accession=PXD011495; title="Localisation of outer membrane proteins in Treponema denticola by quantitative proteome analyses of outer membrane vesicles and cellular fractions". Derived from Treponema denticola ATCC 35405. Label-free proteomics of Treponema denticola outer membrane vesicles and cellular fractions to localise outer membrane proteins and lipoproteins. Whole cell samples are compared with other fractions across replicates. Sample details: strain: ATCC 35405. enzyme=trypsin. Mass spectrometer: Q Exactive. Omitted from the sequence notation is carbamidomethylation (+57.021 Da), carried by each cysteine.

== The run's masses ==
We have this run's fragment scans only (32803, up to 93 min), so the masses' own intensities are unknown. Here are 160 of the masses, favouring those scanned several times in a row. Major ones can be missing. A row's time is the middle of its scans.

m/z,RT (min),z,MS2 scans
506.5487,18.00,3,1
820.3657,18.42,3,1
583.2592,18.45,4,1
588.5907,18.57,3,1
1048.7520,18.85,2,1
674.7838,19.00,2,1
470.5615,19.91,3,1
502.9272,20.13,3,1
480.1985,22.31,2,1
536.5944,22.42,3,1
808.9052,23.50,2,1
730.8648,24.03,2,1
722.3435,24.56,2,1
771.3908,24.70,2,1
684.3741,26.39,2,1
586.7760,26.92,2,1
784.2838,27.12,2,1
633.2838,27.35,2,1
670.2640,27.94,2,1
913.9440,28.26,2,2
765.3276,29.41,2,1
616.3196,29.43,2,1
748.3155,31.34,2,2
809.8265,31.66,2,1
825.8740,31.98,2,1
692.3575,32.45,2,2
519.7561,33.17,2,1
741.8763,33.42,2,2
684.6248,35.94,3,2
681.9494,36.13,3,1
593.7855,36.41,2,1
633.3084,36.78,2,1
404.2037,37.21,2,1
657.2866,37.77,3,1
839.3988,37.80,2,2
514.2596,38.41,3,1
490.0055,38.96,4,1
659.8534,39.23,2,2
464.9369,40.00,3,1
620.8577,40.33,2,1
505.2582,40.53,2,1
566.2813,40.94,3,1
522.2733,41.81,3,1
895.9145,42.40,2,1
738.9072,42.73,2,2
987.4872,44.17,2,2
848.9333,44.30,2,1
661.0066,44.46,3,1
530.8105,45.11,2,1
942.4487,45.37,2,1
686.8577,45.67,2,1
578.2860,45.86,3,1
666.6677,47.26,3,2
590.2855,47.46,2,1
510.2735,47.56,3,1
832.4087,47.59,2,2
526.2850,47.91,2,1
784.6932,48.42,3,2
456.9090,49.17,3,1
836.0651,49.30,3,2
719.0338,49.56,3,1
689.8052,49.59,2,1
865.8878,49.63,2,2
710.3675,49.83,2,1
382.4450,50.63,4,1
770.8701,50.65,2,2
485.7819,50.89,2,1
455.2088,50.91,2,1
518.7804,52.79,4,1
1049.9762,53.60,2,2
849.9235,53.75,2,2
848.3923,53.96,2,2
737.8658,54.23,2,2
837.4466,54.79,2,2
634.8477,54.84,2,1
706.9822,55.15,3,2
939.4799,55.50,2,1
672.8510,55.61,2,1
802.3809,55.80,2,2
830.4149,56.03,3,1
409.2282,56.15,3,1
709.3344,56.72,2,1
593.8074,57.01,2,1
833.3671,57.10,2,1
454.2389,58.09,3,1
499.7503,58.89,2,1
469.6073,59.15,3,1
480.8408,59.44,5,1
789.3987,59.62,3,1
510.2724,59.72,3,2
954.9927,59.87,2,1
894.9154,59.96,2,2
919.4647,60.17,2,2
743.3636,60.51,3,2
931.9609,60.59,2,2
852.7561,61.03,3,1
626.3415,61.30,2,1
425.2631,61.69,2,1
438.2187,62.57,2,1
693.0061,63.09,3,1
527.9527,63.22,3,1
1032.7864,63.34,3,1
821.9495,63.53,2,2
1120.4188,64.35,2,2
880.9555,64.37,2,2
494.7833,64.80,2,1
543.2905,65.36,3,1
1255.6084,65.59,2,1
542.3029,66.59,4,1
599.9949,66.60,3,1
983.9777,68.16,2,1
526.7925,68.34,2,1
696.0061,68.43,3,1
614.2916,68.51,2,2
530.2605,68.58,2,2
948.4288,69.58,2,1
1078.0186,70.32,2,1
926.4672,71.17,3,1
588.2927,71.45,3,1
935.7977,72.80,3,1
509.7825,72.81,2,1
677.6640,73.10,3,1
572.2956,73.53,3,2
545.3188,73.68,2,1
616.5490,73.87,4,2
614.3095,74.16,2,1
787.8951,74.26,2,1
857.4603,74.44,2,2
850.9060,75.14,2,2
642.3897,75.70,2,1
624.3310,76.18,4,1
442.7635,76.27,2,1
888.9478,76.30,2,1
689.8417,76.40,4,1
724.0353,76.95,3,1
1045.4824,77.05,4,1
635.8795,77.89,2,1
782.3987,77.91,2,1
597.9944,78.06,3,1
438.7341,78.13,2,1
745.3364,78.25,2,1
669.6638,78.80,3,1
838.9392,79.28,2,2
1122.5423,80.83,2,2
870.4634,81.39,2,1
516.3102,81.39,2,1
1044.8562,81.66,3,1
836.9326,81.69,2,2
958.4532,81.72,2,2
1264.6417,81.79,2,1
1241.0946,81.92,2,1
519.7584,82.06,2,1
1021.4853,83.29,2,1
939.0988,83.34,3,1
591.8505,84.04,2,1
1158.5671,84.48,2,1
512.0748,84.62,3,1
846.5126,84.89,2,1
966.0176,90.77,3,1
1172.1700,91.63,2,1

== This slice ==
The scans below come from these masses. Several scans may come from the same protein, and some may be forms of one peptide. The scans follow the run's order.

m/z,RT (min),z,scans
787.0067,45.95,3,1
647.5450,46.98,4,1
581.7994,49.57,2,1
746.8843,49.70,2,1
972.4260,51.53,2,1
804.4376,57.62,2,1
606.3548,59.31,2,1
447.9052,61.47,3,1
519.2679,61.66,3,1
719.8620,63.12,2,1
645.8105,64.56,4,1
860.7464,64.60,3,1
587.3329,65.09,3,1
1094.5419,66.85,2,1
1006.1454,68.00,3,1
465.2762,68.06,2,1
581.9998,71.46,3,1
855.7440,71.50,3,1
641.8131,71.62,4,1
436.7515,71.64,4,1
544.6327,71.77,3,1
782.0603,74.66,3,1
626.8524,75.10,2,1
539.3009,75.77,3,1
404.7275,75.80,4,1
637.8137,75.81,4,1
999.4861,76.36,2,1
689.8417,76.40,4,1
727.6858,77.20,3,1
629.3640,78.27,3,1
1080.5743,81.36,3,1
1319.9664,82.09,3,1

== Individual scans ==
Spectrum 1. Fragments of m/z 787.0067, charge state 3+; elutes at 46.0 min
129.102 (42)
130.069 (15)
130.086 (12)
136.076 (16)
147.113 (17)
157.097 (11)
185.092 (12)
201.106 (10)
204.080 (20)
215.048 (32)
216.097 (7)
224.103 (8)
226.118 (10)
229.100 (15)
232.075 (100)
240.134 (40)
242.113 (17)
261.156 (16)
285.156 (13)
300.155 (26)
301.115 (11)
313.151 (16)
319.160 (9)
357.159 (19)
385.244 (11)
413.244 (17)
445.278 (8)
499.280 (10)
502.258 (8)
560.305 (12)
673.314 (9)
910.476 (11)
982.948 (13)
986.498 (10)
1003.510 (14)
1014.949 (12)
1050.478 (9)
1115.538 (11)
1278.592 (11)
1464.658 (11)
Possible peptides:
1) ACVPSGASTGEYEALEM(ox)RDGDK | 0.60
2) none of these | 0.40
Peak annotations:
- b2, 232.075
- y1-H2O, 129.102
- a2, 204.080
- internal-CVP, 357.159
- internal-PSG, 242.113
- y1, 147.113
- internal-PSGA, 313.151
- Imm-Y, 136.076
- y19-CH4SO^2+, 982.948
- y19^2+, 1014.949
- y1-NH3, 130.086
- y10-CH4SO, 1115.538
- y13-CH4SO, 1464.658
- y11-CH4SO, 1278.592
- y9, 1050.478
- y3, 319.160
- internal-PSG-H2O, 224.103
- internal-SGA, 216.097

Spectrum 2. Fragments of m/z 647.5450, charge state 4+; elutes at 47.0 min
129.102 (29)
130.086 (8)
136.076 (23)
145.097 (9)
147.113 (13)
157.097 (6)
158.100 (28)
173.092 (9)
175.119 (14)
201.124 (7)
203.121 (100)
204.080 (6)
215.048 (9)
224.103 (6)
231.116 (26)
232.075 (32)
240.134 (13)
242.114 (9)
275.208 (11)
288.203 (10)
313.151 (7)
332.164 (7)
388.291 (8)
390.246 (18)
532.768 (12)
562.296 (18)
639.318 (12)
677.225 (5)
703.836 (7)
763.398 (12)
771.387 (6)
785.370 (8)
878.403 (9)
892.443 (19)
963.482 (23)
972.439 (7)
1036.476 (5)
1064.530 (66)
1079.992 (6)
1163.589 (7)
Possible peptides:
1) ACVPSGASTGEYEALEMRDGDKSR picked at isotope +1 | 0.90
Peak annotations:
- b2, 232.075
- Imm-Y, 136.076
- y3, 390.246
- y5, 562.296
- y1, 175.119
- y11^2+, 639.318
- internal-PSG, 242.114
- y15^2+, 878.403
- y13^2+, 785.370
- y12^2+, 703.836
- y17^2+, 972.439
- internal-PSGA, 313.151
- a2, 204.080
- y20^2+, 1079.992
- internal-PSG-H2O, 224.103
- y19^2+, 1036.476

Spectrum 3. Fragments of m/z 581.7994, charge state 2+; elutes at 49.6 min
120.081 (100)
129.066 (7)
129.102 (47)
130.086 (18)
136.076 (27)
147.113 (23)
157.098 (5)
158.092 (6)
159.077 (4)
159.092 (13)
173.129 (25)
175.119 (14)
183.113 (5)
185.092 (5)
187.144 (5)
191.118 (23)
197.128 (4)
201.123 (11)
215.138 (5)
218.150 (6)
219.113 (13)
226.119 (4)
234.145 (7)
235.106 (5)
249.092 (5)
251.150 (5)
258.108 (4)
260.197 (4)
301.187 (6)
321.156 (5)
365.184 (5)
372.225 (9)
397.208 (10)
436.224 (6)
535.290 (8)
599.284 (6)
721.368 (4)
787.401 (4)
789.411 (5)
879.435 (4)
Possible peptides:
1) M(ox)TAEVFHALK | 0.90
Peak annotations:
- Imm-F, 120.081
- y1-H2O, 129.102
- y1, 147.113
- y1-NH3, 130.086
- b2-CH4SO, 185.092
- b2, 249.092
- y2, 260.197

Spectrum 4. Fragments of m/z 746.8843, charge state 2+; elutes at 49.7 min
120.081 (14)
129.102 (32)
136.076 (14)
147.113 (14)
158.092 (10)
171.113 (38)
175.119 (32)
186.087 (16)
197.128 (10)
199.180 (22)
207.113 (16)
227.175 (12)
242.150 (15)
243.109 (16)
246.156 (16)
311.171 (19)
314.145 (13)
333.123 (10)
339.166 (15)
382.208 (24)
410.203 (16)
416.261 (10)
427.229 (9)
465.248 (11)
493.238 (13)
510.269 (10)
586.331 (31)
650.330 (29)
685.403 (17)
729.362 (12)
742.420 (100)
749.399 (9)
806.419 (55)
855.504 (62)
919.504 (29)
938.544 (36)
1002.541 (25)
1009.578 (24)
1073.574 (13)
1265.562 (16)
Possible peptides:
1) LGANAM(ox)LGVSM(ox)AVAR | 0.99
Peak annotations:
- y8-CH4SO, 742.420
- y9-CH4SO, 855.504
- y8, 806.419
- b2, 171.113
- y1, 175.119
- y6-CH4SO, 586.331
- y6, 650.330
- y9, 919.504
- y10-CH4SO, 1002.541
- y7-CH4SO, 685.403
- internal-GAN, 243.109
- b5-NH3, 410.203
- y2, 246.156
- b3, 242.150
- b4-NH3, 339.166
- internal-GANA, 314.145
- y11-CH4SO, 1073.574
- b6-CH4SO, 510.269
- internal-NAM(ox), 333.123
- y1-NH3, 158.092
- y4, 416.261
- y7, 749.399
- b5, 427.229

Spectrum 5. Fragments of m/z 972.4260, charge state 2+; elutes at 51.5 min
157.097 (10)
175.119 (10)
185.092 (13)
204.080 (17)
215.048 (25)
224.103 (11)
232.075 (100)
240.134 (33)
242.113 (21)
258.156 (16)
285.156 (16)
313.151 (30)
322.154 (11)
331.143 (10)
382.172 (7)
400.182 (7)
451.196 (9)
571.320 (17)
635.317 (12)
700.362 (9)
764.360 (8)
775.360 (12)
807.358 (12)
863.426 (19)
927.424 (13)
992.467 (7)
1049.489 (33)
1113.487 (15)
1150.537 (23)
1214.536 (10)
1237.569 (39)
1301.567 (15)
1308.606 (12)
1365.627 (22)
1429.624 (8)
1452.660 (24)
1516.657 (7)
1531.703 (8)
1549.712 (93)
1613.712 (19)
Possible peptides:
1) ACVPSGASTGEYEALEM(ox)R | 0.99
Peak annotations:
- b2, 232.075
- y15-CH4SO, 1549.712
- y11-CH4SO, 1237.569
- y9-CH4SO, 1049.489
- internal-PSGA, 313.151
- y14-CH4SO, 1452.660
- y10-CH4SO, 1150.537
- y13-CH4SO, 1365.627
- internal-PSG, 242.113
- y7-CH4SO, 863.426
- y15, 1613.712
- a2, 204.080
- y5-CH4SO, 571.320
- y2-CH4SO, 258.156
- y9, 1113.487
- y11, 1301.567
- y7, 927.424
- y15-CH4SO^2+, 775.360
- y12-CH4SO, 1308.606
- y15^2+, 807.358
- y5, 635.317
- internal-PSG-H2O, 224.103
- y2, 322.154
- y10, 1214.536
- y1, 175.119
- b3, 331.143
- y6-CH4SO, 700.362
- y3, 451.196
- y13, 1429.624
- y6, 764.360
- y14, 1516.657
- internal-PSGAS, 400.182
- y8-CH4SO, 992.467

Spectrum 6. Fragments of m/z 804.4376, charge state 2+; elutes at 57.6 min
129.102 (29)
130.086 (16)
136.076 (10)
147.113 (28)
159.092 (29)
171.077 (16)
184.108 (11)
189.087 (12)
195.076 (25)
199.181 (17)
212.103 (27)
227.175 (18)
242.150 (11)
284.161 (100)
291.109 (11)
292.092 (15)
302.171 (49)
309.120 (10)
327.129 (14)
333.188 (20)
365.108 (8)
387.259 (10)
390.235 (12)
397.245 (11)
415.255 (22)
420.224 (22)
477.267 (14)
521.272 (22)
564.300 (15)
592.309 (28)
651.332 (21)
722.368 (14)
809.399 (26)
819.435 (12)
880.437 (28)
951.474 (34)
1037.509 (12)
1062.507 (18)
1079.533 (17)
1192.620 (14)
Possible peptides:
1) STLLLQAASASSSGSVK picked at isotope +1 | 0.99
Peak annotations:
- b3-H2O, 284.161
- b3, 302.171
- y11, 951.474
- y1-H2O, 129.102
- y10, 880.437
- y1, 147.113
- y9, 809.399
- b4, 415.255
- y7, 651.332
- y12-NH3, 1062.507
- internal-LL, 227.175
- y12, 1079.533
- internal-LL-CO, 199.181
- b2-H2O, 171.077
- y1-NH3, 130.086
- y6, 564.300
- y8, 722.368
- y13, 1192.620
- y5, 477.267
- b2, 189.087
- y4, 390.235
- internal-LQ, 242.150
- b4-H2O, 397.245
- a4, 387.259

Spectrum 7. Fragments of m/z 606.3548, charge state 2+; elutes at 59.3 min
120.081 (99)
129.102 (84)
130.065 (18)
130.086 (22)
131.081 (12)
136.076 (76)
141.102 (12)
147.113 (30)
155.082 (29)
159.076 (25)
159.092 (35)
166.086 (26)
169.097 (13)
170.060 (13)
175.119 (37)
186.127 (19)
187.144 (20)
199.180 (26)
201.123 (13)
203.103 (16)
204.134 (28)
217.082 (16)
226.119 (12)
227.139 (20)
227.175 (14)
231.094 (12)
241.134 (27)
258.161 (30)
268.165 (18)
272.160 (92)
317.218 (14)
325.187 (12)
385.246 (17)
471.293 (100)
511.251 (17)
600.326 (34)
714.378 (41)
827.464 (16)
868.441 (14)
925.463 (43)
Possible peptides:
1) SAILIGGEPGIGK | 0.99
Peak annotations:
- y5, 471.293
- b3, 272.160
- y1-H2O, 129.102
- y8, 714.378
- y1, 147.113
- y2, 204.134
- b2, 159.076
- y1-NH3, 130.086
- internal-PGI, 268.165
- b4, 385.246
- y9, 827.464
- y3, 317.218
- a2, 131.081
- internal-PGIG, 325.187

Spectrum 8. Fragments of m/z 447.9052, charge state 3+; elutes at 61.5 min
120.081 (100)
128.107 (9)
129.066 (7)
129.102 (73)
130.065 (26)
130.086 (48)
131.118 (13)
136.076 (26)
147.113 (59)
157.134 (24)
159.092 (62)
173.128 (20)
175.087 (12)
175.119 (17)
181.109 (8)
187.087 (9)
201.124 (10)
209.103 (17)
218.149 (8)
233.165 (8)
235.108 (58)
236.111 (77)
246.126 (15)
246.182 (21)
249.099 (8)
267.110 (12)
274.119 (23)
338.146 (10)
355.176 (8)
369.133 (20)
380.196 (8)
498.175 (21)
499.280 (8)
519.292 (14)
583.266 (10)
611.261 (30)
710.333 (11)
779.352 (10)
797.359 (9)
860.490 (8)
Possible peptides:
1) LCAHELVSWVK | 0.99
Peak annotations:
- y1-H2O, 129.102
- Imm-W, 159.092
- y1, 147.113
- y1-NH3, 130.086
- b5, 611.261
- b2, 274.119
- y2, 246.182
- internal-CAHE, 498.175
- internal-CAH, 369.133
- a2, 246.126
- y4, 519.292
- a5, 583.266
- internal-AHE, 338.146
- y7, 860.490
- internal-HEL, 380.196
- y8^2+, 499.280

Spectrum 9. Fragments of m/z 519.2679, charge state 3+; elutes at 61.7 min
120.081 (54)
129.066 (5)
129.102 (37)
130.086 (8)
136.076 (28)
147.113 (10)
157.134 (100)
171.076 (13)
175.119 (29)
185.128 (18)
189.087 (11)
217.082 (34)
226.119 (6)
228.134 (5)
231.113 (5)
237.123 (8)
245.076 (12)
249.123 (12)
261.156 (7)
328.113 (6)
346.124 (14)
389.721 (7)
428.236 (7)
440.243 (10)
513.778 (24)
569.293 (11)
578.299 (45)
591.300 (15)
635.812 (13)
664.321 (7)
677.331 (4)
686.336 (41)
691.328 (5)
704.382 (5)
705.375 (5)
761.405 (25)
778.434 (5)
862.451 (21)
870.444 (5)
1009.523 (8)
Possible peptides:
1) AITDEFTGLYNRR | 0.99
Peak annotations:
- a2, 157.134
- Imm-F, 120.081
- y9^2+, 578.299
- y11^2+, 686.336
- internal-TD, 217.082
- y1, 175.119
- Imm-Y, 136.076
- y6-NH3, 761.405
- y8^2+, 513.778
- y7-NH3, 862.451
- b2, 185.128
- y4-NH3, 591.300
- internal-TDE, 346.124
- y10^2+, 635.812
- internal-DE, 245.076
- internal-FT, 249.123
- internal-TD-CO, 189.087
- y9-H2O^2+, 569.293
- y7^2+, 440.243
- y8-NH3, 1009.523
- y6^2+, 389.721
- y3-NH3, 428.236
- internal-TDE-H2O, 328.113
- internal-FT-H2O, 231.113
- y6, 778.434
- y5-NH3, 704.382
- y11-H2O^2+, 677.331

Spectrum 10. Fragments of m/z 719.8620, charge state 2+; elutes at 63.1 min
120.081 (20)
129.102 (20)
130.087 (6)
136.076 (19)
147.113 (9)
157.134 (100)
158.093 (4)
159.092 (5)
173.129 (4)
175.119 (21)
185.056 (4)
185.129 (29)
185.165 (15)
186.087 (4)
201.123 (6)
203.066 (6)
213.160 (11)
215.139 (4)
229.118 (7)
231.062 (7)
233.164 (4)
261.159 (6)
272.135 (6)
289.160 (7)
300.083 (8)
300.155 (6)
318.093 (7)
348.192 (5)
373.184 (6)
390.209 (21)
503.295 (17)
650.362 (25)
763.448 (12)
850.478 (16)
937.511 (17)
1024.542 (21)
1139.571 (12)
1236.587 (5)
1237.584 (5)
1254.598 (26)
Possible peptides:
1) AIDDSSSLFITNR | 0.99
Peak annotations:
- a2, 157.134
- b2, 185.129
- y11, 1254.598
- y5, 650.362
- y1, 175.119
- y3, 390.209
- y9, 1024.542
- Imm-F, 120.081
- y4, 503.295
- y8, 937.511
- y7, 850.478
- y10, 1139.571
- y6, 763.448
- internal-DDS-H2O, 300.083
- internal-DD, 231.062
- internal-DDS, 318.093
- y2, 289.160
- internal-ID, 229.118
- y2-NH3, 272.135
- b3, 300.155
- internal-LF, 261.159
- y3-NH3, 373.184
- internal-DS, 203.066
- internal-SL, 201.123
- internal-SLF, 348.192
- y11-H2O 13C, 1237.584
- y11-H2O, 1236.587
- internal-LF-CO, 233.164
- internal-IT, 215.139
- y1-NH3, 158.093
- internal-SL-CO, 173.129
- internal-DS-H2O, 185.056

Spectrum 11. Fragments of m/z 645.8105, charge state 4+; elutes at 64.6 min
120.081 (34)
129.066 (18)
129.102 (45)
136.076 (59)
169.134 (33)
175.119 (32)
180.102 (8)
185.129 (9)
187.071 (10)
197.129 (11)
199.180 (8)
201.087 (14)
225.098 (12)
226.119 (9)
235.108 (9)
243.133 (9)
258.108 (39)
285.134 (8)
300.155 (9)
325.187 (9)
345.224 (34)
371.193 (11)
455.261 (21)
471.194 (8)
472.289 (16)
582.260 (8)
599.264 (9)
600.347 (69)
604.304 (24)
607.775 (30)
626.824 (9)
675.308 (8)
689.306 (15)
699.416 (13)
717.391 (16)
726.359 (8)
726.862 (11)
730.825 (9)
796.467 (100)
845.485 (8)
Possible peptides:
1) HSDNKIDFQEYM(ox)IM(ox)PVGAPSIR | 0.90
Peak annotations:
- y8, 796.467
- y6, 600.347
- Imm-Y, 136.076
- internal-QE, 258.108
- Imm-F, 120.081
- internal-PV-CO, 169.134
- y1, 175.119
- b10^2+, 607.775
- y4-NH3, 455.261
- internal-GA, 129.066
- y4, 472.289
- b11^2+, 689.306
- y7, 699.416
- b2, 225.098
- internal-PV, 197.129
- internal-PVGA, 325.187
- b10-NH3^2+, 599.264
- internal-GAP, 226.119
- b5, 582.260

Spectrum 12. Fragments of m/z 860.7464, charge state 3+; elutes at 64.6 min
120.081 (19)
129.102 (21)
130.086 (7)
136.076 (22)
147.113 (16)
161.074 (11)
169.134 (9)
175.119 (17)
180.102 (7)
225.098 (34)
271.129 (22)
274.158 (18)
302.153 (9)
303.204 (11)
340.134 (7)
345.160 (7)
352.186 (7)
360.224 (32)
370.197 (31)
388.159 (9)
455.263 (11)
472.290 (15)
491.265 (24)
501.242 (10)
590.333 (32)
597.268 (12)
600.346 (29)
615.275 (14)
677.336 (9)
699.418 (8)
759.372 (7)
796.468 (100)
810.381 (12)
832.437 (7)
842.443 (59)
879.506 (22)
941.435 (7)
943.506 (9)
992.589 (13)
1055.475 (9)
The same neutral mass as scan 11, at another charge and at about the same time. The peaks in common include scan 11's b2, y1, y4, y6, y7 and y8.
Possible peptides:
1) HSDNKIDFQEYM(ox)IM(ox)PVGAPSIR | 0.90
Peak annotations:
- y8, 796.468
- b2, 225.098
- y6, 600.346
- Imm-Y, 136.076
- y9-CH4SO, 879.506
- Imm-F, 120.081
- y1, 175.119
- y4, 472.290
- y10-CH4SO, 992.589
- b7, 810.381
- y4-NH3, 455.263
- y9, 943.506
- b6-H2O, 677.336
- y7, 699.418

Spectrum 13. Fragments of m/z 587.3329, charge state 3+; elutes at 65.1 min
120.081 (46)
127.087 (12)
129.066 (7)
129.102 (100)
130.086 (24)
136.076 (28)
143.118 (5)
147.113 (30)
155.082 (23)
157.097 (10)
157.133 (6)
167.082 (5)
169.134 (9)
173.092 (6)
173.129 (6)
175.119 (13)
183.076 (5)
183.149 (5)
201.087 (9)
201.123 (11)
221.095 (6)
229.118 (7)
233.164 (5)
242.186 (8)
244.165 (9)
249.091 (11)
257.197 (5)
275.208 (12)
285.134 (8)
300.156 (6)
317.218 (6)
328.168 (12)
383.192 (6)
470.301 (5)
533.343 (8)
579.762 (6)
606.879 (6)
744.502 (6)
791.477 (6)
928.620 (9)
Possible peptides:
1) M(ox)TAEVFHALKDILKK | 0.99
Peak annotations:
- y1-H2O, 129.102
- Imm-F, 120.081
- y1, 147.113
- y1-NH3, 130.086
- y2, 275.208
- b2, 249.091
- y8, 928.620
- y9^2+, 533.343
- a2, 221.095
- y10^2+, 606.879
- internal-AEV, 300.156
- y6, 744.502
- internal-LKDI, 470.301
- y2-H2O, 257.197

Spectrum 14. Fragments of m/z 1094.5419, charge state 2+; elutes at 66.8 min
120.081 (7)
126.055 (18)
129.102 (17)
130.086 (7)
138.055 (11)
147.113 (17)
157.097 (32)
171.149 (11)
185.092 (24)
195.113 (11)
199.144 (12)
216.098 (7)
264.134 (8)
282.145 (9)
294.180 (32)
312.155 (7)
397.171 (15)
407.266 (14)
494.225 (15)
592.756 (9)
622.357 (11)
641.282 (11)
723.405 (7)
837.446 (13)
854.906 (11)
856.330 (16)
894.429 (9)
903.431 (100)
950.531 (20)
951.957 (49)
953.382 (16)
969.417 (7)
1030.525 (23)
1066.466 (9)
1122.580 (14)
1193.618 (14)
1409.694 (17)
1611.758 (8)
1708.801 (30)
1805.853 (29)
Possible peptides:
1) VVSPPPSDSEAGDINTSQLFK | 0.99
Peak annotations:
- y17^2+, 903.431
- y18^2+, 951.957
- y2, 294.180
- internal-SP-CO, 157.097
- y16, 1708.801
- y17, 1805.853
- internal-SP, 185.092
- y8, 950.531
- y1-H2O, 129.102
- y13, 1409.694
- y1, 147.113
- internal-PPPSD, 494.225
- internal-PPSD, 397.171
- y10, 1122.580
- y3, 407.266
- y11, 1193.618
- y7, 837.446
- b2, 199.144
- y16^2+, 854.906
- y5, 622.357
- internal-PP, 195.113
- a2, 171.149
- y17-H2O^2+, 894.429
- internal-SPP, 282.145
- internal-SPP-H2O, 264.134
- y15, 1611.758
- Imm-F, 120.081
- y1-NH3, 130.086
- y6, 723.405
- internal-NT, 216.098

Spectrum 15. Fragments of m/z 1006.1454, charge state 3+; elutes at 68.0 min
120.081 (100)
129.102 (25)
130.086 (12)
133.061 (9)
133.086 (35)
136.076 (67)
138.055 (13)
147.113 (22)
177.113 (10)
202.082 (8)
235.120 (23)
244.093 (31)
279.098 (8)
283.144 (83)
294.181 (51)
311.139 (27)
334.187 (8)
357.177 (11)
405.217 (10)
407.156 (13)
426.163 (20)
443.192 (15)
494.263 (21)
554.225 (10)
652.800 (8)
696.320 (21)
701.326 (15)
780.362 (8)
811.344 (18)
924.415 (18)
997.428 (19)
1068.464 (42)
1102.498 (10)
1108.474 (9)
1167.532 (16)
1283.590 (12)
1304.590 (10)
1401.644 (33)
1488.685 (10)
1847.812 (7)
Possible peptides: unidentified

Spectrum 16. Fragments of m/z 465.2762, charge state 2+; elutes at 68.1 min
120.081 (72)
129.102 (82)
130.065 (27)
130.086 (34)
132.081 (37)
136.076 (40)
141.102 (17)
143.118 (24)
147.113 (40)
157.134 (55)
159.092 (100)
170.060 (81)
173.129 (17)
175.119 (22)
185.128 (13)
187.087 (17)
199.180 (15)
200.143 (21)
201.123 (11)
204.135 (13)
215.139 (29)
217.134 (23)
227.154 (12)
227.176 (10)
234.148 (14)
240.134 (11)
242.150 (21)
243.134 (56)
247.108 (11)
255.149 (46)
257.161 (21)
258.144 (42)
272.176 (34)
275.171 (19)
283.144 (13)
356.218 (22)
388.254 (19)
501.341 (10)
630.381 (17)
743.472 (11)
Possible peptides:
1) WLEILQK | 0.99
Peak annotations:
- Imm-W, 159.092
- y1-H2O, 129.102
- y2-NH3, 258.144
- y1, 147.113
- a2, 272.176
- y1-NH3, 130.086
- internal-LEI, 356.218
- y2-H2O, 257.161
- y2, 275.171
- y3, 388.254
- y5, 630.381
- y6, 743.472
- y4, 501.341

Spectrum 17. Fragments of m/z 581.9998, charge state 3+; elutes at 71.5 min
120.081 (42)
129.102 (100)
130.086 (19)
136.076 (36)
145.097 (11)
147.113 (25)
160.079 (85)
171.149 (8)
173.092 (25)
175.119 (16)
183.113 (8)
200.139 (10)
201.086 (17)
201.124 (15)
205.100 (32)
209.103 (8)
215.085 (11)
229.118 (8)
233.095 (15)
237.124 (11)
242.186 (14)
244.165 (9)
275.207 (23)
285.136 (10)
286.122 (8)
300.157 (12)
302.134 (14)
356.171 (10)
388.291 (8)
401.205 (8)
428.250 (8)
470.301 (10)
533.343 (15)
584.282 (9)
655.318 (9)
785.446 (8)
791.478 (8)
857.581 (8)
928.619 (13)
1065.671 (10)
Against scan 13, this peptide measures about 16.00 Da lighter. Shared peaks include that scan's y1, y2, y8 and y9^2+. Moved by the same mass: scan 13's b2 to 233.095.
Possible peptides:
1) MTAEVFHALKDILKK | 0.99
Peak annotations:
- y1-H2O, 129.102
- Imm-F, 120.081
- a2, 205.100
- y1, 147.113
- y2, 275.207
- y1-NH3, 130.086
- b2, 233.095
- y9^2+, 533.343
- internal-TAE, 302.134
- y8, 928.619
- internal-AEV, 300.157
- b2-H2O, 215.085
- internal-FHA, 356.171
- y9, 1065.671
- y7, 857.581
- y3, 388.291
- b3-H2O, 286.122
- internal-ALKD, 428.250
- internal-TAEV, 401.205

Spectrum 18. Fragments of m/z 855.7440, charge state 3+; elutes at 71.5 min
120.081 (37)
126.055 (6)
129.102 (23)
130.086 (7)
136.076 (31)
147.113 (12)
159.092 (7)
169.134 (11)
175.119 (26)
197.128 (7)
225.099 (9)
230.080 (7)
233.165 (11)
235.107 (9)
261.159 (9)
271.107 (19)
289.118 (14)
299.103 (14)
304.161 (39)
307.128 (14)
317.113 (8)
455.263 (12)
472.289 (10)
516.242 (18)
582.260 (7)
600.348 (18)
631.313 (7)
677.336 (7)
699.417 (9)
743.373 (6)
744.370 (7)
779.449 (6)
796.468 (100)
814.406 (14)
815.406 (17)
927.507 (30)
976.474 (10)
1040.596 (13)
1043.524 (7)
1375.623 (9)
Possible peptides:
1) HSDNKIDFQEYM(ox)IMPVGAPSIR picked at isotope +1 | 0.50
2) HSDNKIDFQ(deam)EYM(ox)IMPVGAPSIR | 0.40
3) none of these | 0.10
A deamidated peptide is hard to tell from a heavier isotope of the unmodified one.
Peak annotations (first sequence):
- y8, 796.468
- Imm-F, 120.081
- Imm-Y, 136.076
- y9, 927.507
- y1, 175.119
- y6, 600.348
- y10, 1040.596
- y4-NH3, 455.263
- internal-PV-CO, 169.134
- y4, 472.289
- b2, 225.099
- y7, 699.417
- internal-PV, 197.128
- b6-H2O, 677.336
- b5, 582.260
- y8-NH3, 779.449

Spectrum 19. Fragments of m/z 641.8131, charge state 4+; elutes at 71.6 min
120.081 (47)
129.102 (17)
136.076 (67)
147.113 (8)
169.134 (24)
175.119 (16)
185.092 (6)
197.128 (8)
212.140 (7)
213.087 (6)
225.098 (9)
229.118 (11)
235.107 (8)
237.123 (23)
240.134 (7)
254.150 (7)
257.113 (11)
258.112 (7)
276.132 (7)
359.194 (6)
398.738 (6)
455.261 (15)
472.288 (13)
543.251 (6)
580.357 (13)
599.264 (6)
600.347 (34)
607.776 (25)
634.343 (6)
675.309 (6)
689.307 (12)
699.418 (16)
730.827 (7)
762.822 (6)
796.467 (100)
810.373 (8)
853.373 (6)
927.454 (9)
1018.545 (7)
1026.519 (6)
Against scan 11, this peptide measures about 15.99 Da lighter. Shared peaks include scan 11's b2, b10^2+, b11^2+, y1, y4, y6, y7 and y8.
Possible peptides:
1) HSDNKIDFQEYM(ox)IMPVGAPSIR | 0.90
2) HSDNKIDFQEYMIM(ox)PVGAPSIR | 0.10
Same sequence; the site is what is uncertain.
Peak annotations (first sequence):
- y8, 796.467
- Imm-Y, 136.076
- Imm-F, 120.081
- y6, 600.347
- b10^2+, 607.776
- internal-PV-CO, 169.134
- y7, 699.418
- y1, 175.119
- y4-NH3, 455.261
- y4, 472.288
- b11^2+, 689.307
- internal-ID, 229.118
- b2, 225.098
- internal-PV, 197.128
- b7, 810.373
- internal-PVG, 254.150
- internal-FQ, 276.132
- b9^2+, 543.251
- internal-PS, 185.092
- y8^2+, 398.738
- b10-NH3^2+, 599.264
- b12^2+, 762.822

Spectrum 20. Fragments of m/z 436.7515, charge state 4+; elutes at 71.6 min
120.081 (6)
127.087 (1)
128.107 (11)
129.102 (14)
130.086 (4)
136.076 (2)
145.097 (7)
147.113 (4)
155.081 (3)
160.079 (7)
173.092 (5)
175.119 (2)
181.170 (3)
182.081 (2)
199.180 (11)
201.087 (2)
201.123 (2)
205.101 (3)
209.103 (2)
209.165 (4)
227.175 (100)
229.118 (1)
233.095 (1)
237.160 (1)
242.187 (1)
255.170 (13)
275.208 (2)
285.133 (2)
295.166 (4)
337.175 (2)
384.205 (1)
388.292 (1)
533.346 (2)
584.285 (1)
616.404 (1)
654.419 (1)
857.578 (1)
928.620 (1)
Same neutral mass as scan 17, at another charge and at about the same time. Shared peaks include scan 17's b2, y1, y2, y3, y7, y8 and y9^2+.
Possible peptides:
1) MTAEVFHALKDILKK | 0.90
Peak annotations:
- y1-H2O, 129.102
- Imm-F, 120.081
- y1, 147.113
- y1-NH3, 130.086
- a2, 205.101
- y2, 275.208
- y9^2+, 533.346
- y8, 928.620
- y7, 857.578
- b2, 233.095
- y3, 388.292
- y5, 616.404

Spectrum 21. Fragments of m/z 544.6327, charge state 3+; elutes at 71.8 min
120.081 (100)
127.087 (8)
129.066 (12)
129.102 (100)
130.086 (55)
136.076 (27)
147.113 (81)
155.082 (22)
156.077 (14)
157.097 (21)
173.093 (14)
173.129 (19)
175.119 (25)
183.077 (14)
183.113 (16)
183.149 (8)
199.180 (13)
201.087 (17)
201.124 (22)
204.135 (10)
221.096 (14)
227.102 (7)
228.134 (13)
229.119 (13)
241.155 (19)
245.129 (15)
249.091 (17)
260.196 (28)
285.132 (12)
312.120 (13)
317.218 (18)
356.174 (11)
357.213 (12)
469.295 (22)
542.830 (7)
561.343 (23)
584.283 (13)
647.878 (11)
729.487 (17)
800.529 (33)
Compared with scan 13, the neutral mass is about 128.10 Da lighter. The peaks in common include that scan's b2 and y1. Moved by the same mass, divided by the ion's charge: that scan's y8 to 800.529 (y7 here), y9^2+ to 469.295 (y8^2+ here), y10^2+ to 542.830 (y9^2+ here).
Possible peptides:
1) M(ox)TAEVFHALKDILK | 0.99
Peak annotations:
- Imm-F, 120.081
- y1-H2O, 129.102
- y1, 147.113
- y1-NH3, 130.086
- y7, 800.529
- y2, 260.196
- internal-EV-CO, 201.124
- y8^2+, 469.295
- internal-TA-H2O, 155.082
- y6, 729.487
- b2, 249.091
- internal-AE, 201.087
- a2, 221.096
- internal-TA, 173.093
- internal-AE-H2O, 183.077
- internal-EV, 229.119
- internal-FH, 285.132
- internal-LKD, 357.213
- y11-H2O^2+, 647.878
- internal-FHA, 356.174
- y9^2+, 542.830

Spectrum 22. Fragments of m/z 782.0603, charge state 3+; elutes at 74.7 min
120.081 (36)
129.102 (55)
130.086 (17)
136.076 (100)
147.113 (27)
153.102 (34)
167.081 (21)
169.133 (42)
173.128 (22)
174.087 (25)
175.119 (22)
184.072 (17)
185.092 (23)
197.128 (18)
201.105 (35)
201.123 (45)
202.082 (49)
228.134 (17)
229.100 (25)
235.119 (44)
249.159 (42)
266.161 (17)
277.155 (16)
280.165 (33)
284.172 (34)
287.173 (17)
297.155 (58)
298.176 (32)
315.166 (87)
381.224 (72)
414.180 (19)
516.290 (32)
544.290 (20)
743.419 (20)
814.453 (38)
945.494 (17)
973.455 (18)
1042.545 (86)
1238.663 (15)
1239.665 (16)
Possible peptides:
1) YLGGVHAM(ox)QMPVPMANIINGGR picked at isotope +2 | 0.85
2) none of these | 0.15
Peak annotations:
- Imm-Y, 136.076
- y10, 1042.545
- a2, 249.159
- y8, 814.453
- y5, 516.290
- y1, 175.119
- y7, 743.419
- internal-PMAN, 414.180
- b9, 973.455
- internal-LGG, 228.134
- y9, 945.494
- b2, 277.155
- y12 13C, 1239.665
- y12, 1238.663

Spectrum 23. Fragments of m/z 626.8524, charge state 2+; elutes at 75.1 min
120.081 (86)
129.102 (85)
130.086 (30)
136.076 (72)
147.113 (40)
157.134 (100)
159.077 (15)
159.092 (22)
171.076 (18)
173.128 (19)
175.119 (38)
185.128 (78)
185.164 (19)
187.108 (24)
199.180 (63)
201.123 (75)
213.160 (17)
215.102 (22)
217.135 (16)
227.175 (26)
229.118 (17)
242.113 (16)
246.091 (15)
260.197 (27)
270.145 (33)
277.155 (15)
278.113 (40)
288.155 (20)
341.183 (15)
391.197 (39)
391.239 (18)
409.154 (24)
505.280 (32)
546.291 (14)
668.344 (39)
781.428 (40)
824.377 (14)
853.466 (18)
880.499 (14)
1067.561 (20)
Possible peptides:
1) IASTVLYNMLK | 0.99
Peak annotations:
- a2, 157.134
- y1-H2O, 129.102
- b2, 185.128
- Imm-Y, 136.076
- y1, 147.113
- y6, 781.428
- y5, 668.344
- internal-LYN, 391.197
- internal-STV-H2O, 270.145
- y4, 505.280
- y1-NH3, 130.086
- y2, 260.197
- internal-YNM, 409.154
- internal-STV, 288.155
- y3, 391.239
- y7, 880.499

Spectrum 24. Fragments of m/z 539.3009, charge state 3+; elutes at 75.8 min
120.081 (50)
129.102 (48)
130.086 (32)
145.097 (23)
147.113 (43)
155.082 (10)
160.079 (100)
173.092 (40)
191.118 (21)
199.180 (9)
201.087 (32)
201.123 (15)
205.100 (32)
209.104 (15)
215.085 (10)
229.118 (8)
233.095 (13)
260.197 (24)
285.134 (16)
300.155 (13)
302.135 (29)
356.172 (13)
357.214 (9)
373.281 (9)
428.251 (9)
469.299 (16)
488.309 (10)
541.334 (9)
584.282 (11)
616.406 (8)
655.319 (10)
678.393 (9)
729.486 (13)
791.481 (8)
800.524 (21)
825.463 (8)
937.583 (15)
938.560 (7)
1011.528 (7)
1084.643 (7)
Compared with scan 21, this peptide measures about 16.00 Da lighter. Shared peaks include scan 21's y1, y2, y6, y7 and y8^2+. Shifted by that mass: that scan's b2 to 233.095.
Possible peptides:
1) MTAEVFHALKDILK | 0.99
Peak annotations:
- Imm-F, 120.081
- y1-H2O, 129.102
- y1, 147.113
- a2, 205.100
- y1-NH3, 130.086
- internal-TAE, 302.135
- y2, 260.197
- y7, 800.524
- y8^2+, 469.299
- y8, 937.583
- b2, 233.095
- y6, 729.486
- internal-FHA, 356.172
- internal-AEV, 300.155
- b2-H2O, 215.085
- y4, 488.309
- y3, 373.281
- internal-LKD, 357.214
- internal-ALKD, 428.251
- y5, 616.406
- y9, 1084.643

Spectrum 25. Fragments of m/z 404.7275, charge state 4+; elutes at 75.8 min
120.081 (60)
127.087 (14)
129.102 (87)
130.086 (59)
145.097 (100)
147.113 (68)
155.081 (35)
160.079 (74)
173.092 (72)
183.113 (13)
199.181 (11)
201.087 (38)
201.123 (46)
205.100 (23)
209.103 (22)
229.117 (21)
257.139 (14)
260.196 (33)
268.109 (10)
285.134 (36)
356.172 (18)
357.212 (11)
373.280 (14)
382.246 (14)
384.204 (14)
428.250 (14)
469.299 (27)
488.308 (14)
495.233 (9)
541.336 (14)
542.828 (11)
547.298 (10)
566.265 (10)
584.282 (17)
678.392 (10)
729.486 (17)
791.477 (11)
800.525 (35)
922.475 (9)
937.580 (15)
Same neutral mass as scan 24, in a different charge state and at about the same time. Recurring here: that scan's y1, y2, y3, y4, y6, y7, y8 and y8^2+.
Possible peptides:
1) MTAEVFHALKDILK | 0.99
Peak annotations:
- y1-H2O, 129.102
- y1, 147.113
- Imm-F, 120.081
- y1-NH3, 130.086
- y7, 800.525
- y2, 260.196
- y8^2+, 469.299
- a2, 205.100
- internal-FHA, 356.172
- y6, 729.486
- y8, 937.580
- y3, 373.280
- internal-ALKD, 428.250
- internal-VFH, 384.204
- y4, 488.308
- y9^2+, 542.828
- internal-LKD, 357.212

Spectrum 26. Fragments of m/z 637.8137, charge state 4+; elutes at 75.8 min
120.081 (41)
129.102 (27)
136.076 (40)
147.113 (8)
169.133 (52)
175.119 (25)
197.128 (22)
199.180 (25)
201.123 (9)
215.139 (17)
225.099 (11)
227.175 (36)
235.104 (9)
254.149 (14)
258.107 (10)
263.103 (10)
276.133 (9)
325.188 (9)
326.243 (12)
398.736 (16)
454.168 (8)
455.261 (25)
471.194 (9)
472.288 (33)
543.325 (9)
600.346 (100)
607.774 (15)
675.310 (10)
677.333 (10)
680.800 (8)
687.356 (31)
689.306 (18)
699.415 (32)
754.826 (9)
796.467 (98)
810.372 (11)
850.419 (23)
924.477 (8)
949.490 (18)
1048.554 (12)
Against scan 19, this peptide measures about 16.00 Da lighter. Recurring here: that scan's b10^2+, b11^2+, y1, y4, y6, y7, y8 and y8^2+. Moved by the same mass, divided by the ion's charge: that scan's b12^2+ to 754.826.
Possible peptides:
1) HSDNKIDFQEYMIMPVGAPSIR | 0.99
Peak annotations:
- y6, 600.346
- y8, 796.467
- internal-PV-CO, 169.133
- Imm-F, 120.081
- Imm-Y, 136.076
- y4, 472.288
- y7, 699.415
- y1, 175.119
- y4-NH3, 455.261
- internal-PV, 197.128
- b11^2+, 689.306
- y8^2+, 398.736
- b10^2+, 607.774
- internal-PVG, 254.149
- b2, 225.099
- b7, 810.372
- internal-QE, 258.107
- internal-DF, 263.103
- b6-H2O, 677.333
- internal-PVGA, 325.188
- internal-FQ, 276.133
- b12^2+, 754.826
- internal-SI, 201.123
- y5, 543.325
- b11-NH3^2+, 680.800
- b4, 454.168
Probably co-isolated: LLVVYPWTQR (2+, m/z 637.87): b2 227.175, b3 326.243, y5 687.356, y6 850.419, y7 949.490, y8 1048.554

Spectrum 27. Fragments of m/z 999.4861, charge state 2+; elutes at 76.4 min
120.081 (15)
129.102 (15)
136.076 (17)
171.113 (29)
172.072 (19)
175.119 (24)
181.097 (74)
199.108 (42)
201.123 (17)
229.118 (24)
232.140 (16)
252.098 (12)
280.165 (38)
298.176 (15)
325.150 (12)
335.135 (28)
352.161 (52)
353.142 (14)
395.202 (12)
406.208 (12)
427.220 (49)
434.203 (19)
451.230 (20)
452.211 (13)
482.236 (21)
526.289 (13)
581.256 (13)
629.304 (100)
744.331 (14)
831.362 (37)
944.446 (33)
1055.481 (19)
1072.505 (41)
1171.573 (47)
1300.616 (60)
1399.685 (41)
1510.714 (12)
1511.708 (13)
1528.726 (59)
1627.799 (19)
Possible peptides:
1) GNPTVEVEVQLSDFSYGR picked at isotope +1 | 0.99
Peak annotations:
- y5, 629.304
- internal-PT-H2O, 181.097
- y11, 1300.616
- y13, 1528.726
- b4-H2O, 352.161
- internal-PTVE, 427.220
- y10, 1171.573
- internal-PT, 199.108
- y12, 1399.685
- y9, 1072.505
- internal-PTV-H2O, 280.165
- y7, 831.362
- y8, 944.446
- internal-PT-CO, 171.113
- internal-VE, 229.118
- y1, 175.119
- y4, 482.236
- b5-H2O, 451.230
- y14, 1627.799
- b2, 172.072
- y9-NH3, 1055.481
- Imm-Y, 136.076
- internal-TV, 201.123
- y2, 232.140
- internal-PTV, 298.176
- Imm-F, 120.081
- y6, 744.331
- b4-NH3, 353.142
- b5-NH3, 452.211
- y13-NH3, 1511.708
- b6-NH3, 581.256
- internal-PTVEV, 526.289
- b3-NH3, 252.098
- y3, 395.202
- y13-H2O, 1510.714

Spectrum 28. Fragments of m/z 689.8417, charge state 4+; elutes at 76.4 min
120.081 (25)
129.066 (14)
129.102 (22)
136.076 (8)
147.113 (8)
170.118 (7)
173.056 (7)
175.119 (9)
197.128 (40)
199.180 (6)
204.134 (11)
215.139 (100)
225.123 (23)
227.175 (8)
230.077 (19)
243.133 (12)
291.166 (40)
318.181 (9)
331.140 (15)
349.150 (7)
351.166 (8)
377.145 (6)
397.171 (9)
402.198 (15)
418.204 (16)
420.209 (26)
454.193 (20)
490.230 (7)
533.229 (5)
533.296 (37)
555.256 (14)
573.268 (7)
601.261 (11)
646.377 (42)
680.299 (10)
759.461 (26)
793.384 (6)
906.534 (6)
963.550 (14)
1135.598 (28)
Possible peptides:
1) AGYKPGKDVVIALDCASSELFDAGDR picked at isotope +2 | 0.60
2) none of these | 0.40
Peak annotations:
- Imm-F, 120.081
- y4, 418.204
- b2, 129.066
- y6, 680.299
- y1, 175.119
- Imm-Y, 136.076
- y7, 793.384
- y5, 533.229

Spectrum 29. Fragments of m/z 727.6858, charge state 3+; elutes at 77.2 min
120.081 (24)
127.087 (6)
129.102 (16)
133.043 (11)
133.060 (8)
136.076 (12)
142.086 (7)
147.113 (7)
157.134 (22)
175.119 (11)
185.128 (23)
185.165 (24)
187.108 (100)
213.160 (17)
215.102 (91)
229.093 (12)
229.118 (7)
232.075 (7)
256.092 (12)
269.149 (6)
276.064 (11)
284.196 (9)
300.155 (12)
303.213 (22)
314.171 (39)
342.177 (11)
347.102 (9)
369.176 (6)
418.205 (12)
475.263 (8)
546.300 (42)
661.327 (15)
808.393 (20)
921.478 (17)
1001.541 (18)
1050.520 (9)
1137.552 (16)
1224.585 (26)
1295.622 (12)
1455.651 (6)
Possible peptides:
1) DVVIALDCASSELFDAGDRK | 0.99
Peak annotations:
- a2, 187.108
- b2, 215.102
- y5, 546.300
- b3, 314.171
- y11, 1224.585
- Imm-F, 120.081
- internal-VI-CO, 185.165
- internal-IA, 185.128
- internal-IA-CO, 157.134
- y2, 303.213
- y7, 808.393
- y8, 921.478
- internal-VI, 213.160
- y10, 1137.552
- y1-H2O, 129.102
- y6, 661.327
- y12, 1295.622
- internal-ALD, 300.155
- Imm-C(cam), 133.043
- internal-DC, 276.064
- y9, 1050.520
- internal-VIA, 284.196
- internal-DCA, 347.102
- y4, 475.263
- internal-CA, 232.075
- y1, 147.113
- internal-LD, 229.118
- y13, 1455.651

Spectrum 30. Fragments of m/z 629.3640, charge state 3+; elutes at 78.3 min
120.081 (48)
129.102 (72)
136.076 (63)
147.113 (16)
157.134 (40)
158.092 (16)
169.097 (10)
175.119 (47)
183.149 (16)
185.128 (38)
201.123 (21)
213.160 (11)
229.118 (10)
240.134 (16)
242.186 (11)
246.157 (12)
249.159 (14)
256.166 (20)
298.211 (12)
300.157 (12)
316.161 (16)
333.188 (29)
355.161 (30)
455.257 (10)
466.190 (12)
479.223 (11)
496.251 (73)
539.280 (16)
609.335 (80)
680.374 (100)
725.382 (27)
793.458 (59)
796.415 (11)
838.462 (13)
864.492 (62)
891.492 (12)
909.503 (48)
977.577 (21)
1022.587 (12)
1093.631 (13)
Possible peptides:
1) LKEPAADLAIALALYSAR | 0.98
Peak annotations:
- y6, 680.374
- y5, 609.335
- y4, 496.251
- Imm-Y, 136.076
- y8, 864.492
- y7, 793.458
- b9, 909.503
- y1, 175.119
- internal-LA-CO, 157.134
- internal-LA, 185.128
- internal-PAAD, 355.161
- y3, 333.188
- b7, 725.382
- y9, 977.577
- internal-DL-CO, 201.123
- internal-AIA, 256.166
- internal-PAA, 240.134
- internal-PAADLA, 539.280
- y1-NH3, 158.092
- y3-NH3, 316.161
- b11, 1093.631
- b8, 838.462
- internal-ADL, 300.157
- b9-H2O, 891.492
- b10, 1022.587
- internal-LAI, 298.211
- y2, 246.157
- y4-NH3, 479.223
- b2, 242.186
- internal-DL, 229.118
- b9^2+, 455.257
- internal-PA, 169.097

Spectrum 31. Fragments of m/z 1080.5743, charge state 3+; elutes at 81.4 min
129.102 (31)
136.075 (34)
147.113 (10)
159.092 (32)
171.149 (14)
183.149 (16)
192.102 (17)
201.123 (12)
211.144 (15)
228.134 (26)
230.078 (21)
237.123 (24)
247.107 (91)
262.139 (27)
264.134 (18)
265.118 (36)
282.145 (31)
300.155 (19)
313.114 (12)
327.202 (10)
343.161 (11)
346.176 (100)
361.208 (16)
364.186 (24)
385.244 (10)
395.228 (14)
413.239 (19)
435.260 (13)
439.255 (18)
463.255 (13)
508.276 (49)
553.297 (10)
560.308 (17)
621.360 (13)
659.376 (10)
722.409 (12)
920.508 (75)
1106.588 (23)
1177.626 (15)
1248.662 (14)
Possible peptides: no reliable match

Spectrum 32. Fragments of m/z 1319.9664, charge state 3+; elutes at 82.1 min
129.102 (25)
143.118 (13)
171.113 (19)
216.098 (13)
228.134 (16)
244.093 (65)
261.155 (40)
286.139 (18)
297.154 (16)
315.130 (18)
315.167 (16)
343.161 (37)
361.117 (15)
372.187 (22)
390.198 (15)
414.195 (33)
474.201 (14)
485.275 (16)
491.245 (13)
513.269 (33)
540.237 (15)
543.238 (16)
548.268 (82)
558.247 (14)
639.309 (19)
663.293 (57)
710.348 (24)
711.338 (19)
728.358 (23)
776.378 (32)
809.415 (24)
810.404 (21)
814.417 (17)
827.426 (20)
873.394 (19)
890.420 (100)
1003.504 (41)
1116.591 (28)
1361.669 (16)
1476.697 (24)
Possible peptides:
1) AVDQVNTVIAEELDGADALDQAEIDNMLINLDGTENK picked at isotope +1 | 0.75
2) AVDQVNTVIAEELDGADALDQ(deam)AEIDNMLINLDGTENK | 0.10
A deamidated peptide is hard to tell from a heavier isotope of the unmodified one.
Peak annotations (first sequence):
- y8, 890.420
- y5, 548.268
- internal-DQ, 244.093
- y6, 663.293
- y9, 1003.504
- y2, 261.155
- internal-VDQ, 343.161
- b4, 414.195
- b5, 513.269
- y7, 776.378
- y10, 1116.591
- y1-H2O, 129.102
- b8-H2O, 809.415
- y13, 1476.697
- b7-H2O, 710.348
- b7, 728.358
- y3-H2O, 372.187
- b8-NH3, 810.404
- b8, 827.426
- b2, 171.113
- y8-NH3, 873.394
- internal-DQA, 315.130
- b3, 286.139
- internal-VNT, 315.167
- y12, 1361.669
- internal-QV, 228.134
- internal-VNT-H2O, 297.154
- a5, 485.275
- y3, 390.198
- internal-DNM, 361.117
- internal-IDNM, 474.201
- internal-NT, 216.098
- y4, 491.245
- a2, 143.118

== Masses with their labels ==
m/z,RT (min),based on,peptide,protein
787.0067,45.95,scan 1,ACVPSGASTGEYEALEM(ox)RDGDK (uncertain),"eno, if the peptide is right"
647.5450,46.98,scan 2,ACVPSGASTGEYEALEMRDGDKSR picked at isotope +1,eno
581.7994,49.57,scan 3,M(ox)TAEVFHALK,eno
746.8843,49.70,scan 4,LGANAM(ox)LGVSM(ox)AVAR,eno
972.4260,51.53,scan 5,ACVPSGASTGEYEALEM(ox)R,eno
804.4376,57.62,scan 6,STLLLQAASASSSGSVK picked at isotope +1,radA
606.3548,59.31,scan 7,SAILIGGEPGIGK,radA
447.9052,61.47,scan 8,LCAHELVSWVK,radA
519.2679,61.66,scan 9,AITDEFTGLYNRR,diguanylate cyclase (Q73J51)
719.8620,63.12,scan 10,AIDDSSSLFITNR,radA
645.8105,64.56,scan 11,HSDNKIDFQEYM(ox)IM(ox)PVGAPSIR,eno
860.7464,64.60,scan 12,HSDNKIDFQEYM(ox)IM(ox)PVGAPSIR,eno
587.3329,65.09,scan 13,M(ox)TAEVFHALKDILKK,eno
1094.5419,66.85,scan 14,VVSPPPSDSEAGDINTSQLFK,radA
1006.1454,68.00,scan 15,unknown,-
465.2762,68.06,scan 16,WLEILQK,diguanylate cyclase (Q73J51)
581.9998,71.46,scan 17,MTAEVFHALKDILKK,eno
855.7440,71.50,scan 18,HSDNKIDFQEYM(ox)IMPVGAPSIR picked at isotope +1 (uncertain),eno
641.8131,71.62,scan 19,HSDNKIDFQEYM(ox)IMPVGAPSIR (site uncertain),eno
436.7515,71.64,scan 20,MTAEVFHALKDILKK,eno
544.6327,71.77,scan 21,M(ox)TAEVFHALKDILK,eno
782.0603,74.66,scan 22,YLGGVHAM(ox)QMPVPMANIINGGR picked at isotope +2,eno
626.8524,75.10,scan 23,IASTVLYNMLK,diguanylate cyclase (Q73J51)
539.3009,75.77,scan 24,MTAEVFHALKDILK,eno
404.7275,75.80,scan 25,MTAEVFHALKDILK,eno
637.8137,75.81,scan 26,HSDNKIDFQEYMIMPVGAPSIR,eno
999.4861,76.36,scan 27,GNPTVEVEVQLSDFSYGR picked at isotope +1,eno
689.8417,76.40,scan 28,AGYKPGKDVVIALDCASSELFDAGDR picked at isotope +2 (uncertain),"eno, if the peptide is right"
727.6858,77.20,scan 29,DVVIALDCASSELFDAGDRK,eno
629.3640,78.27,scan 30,LKEPAADLAIALALYSAR,radA
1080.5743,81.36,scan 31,unknown,-
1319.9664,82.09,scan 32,AVDQVNTVIAEELDGADALDQAEIDNMLINLDGTENK picked at isotope +1 (uncertain),eno

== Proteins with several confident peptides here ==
- Scans 2, 3, 4, 5, 11, 12, 13, 17, 18, 19, 20, 21, 22, 24, 25, 26, 27, 29 and 32: 11 peptides of Enolase (eno, Q73P50). These scans cover residues 17-58, 67-103, 106-120, 133-176, 181-195 and 235-254 of its 433 residues. Scans 1 and 28 may belong here too.
- Scans 6, 7, 8, 10, 14 and 30: 6 peptides of DNA repair protein RadA (radA, Q73JX0). These scans cover residues 95-124, 200-210, 279-291, 369-386 and 428-448 of its 462 residues.
- Scans 9, 16 and 23: 3 peptides of diguanylate cyclase (TDE_2725, Q73J51). These scans cover residues 8-14, 125-135 and 162-174 of its 322 residues.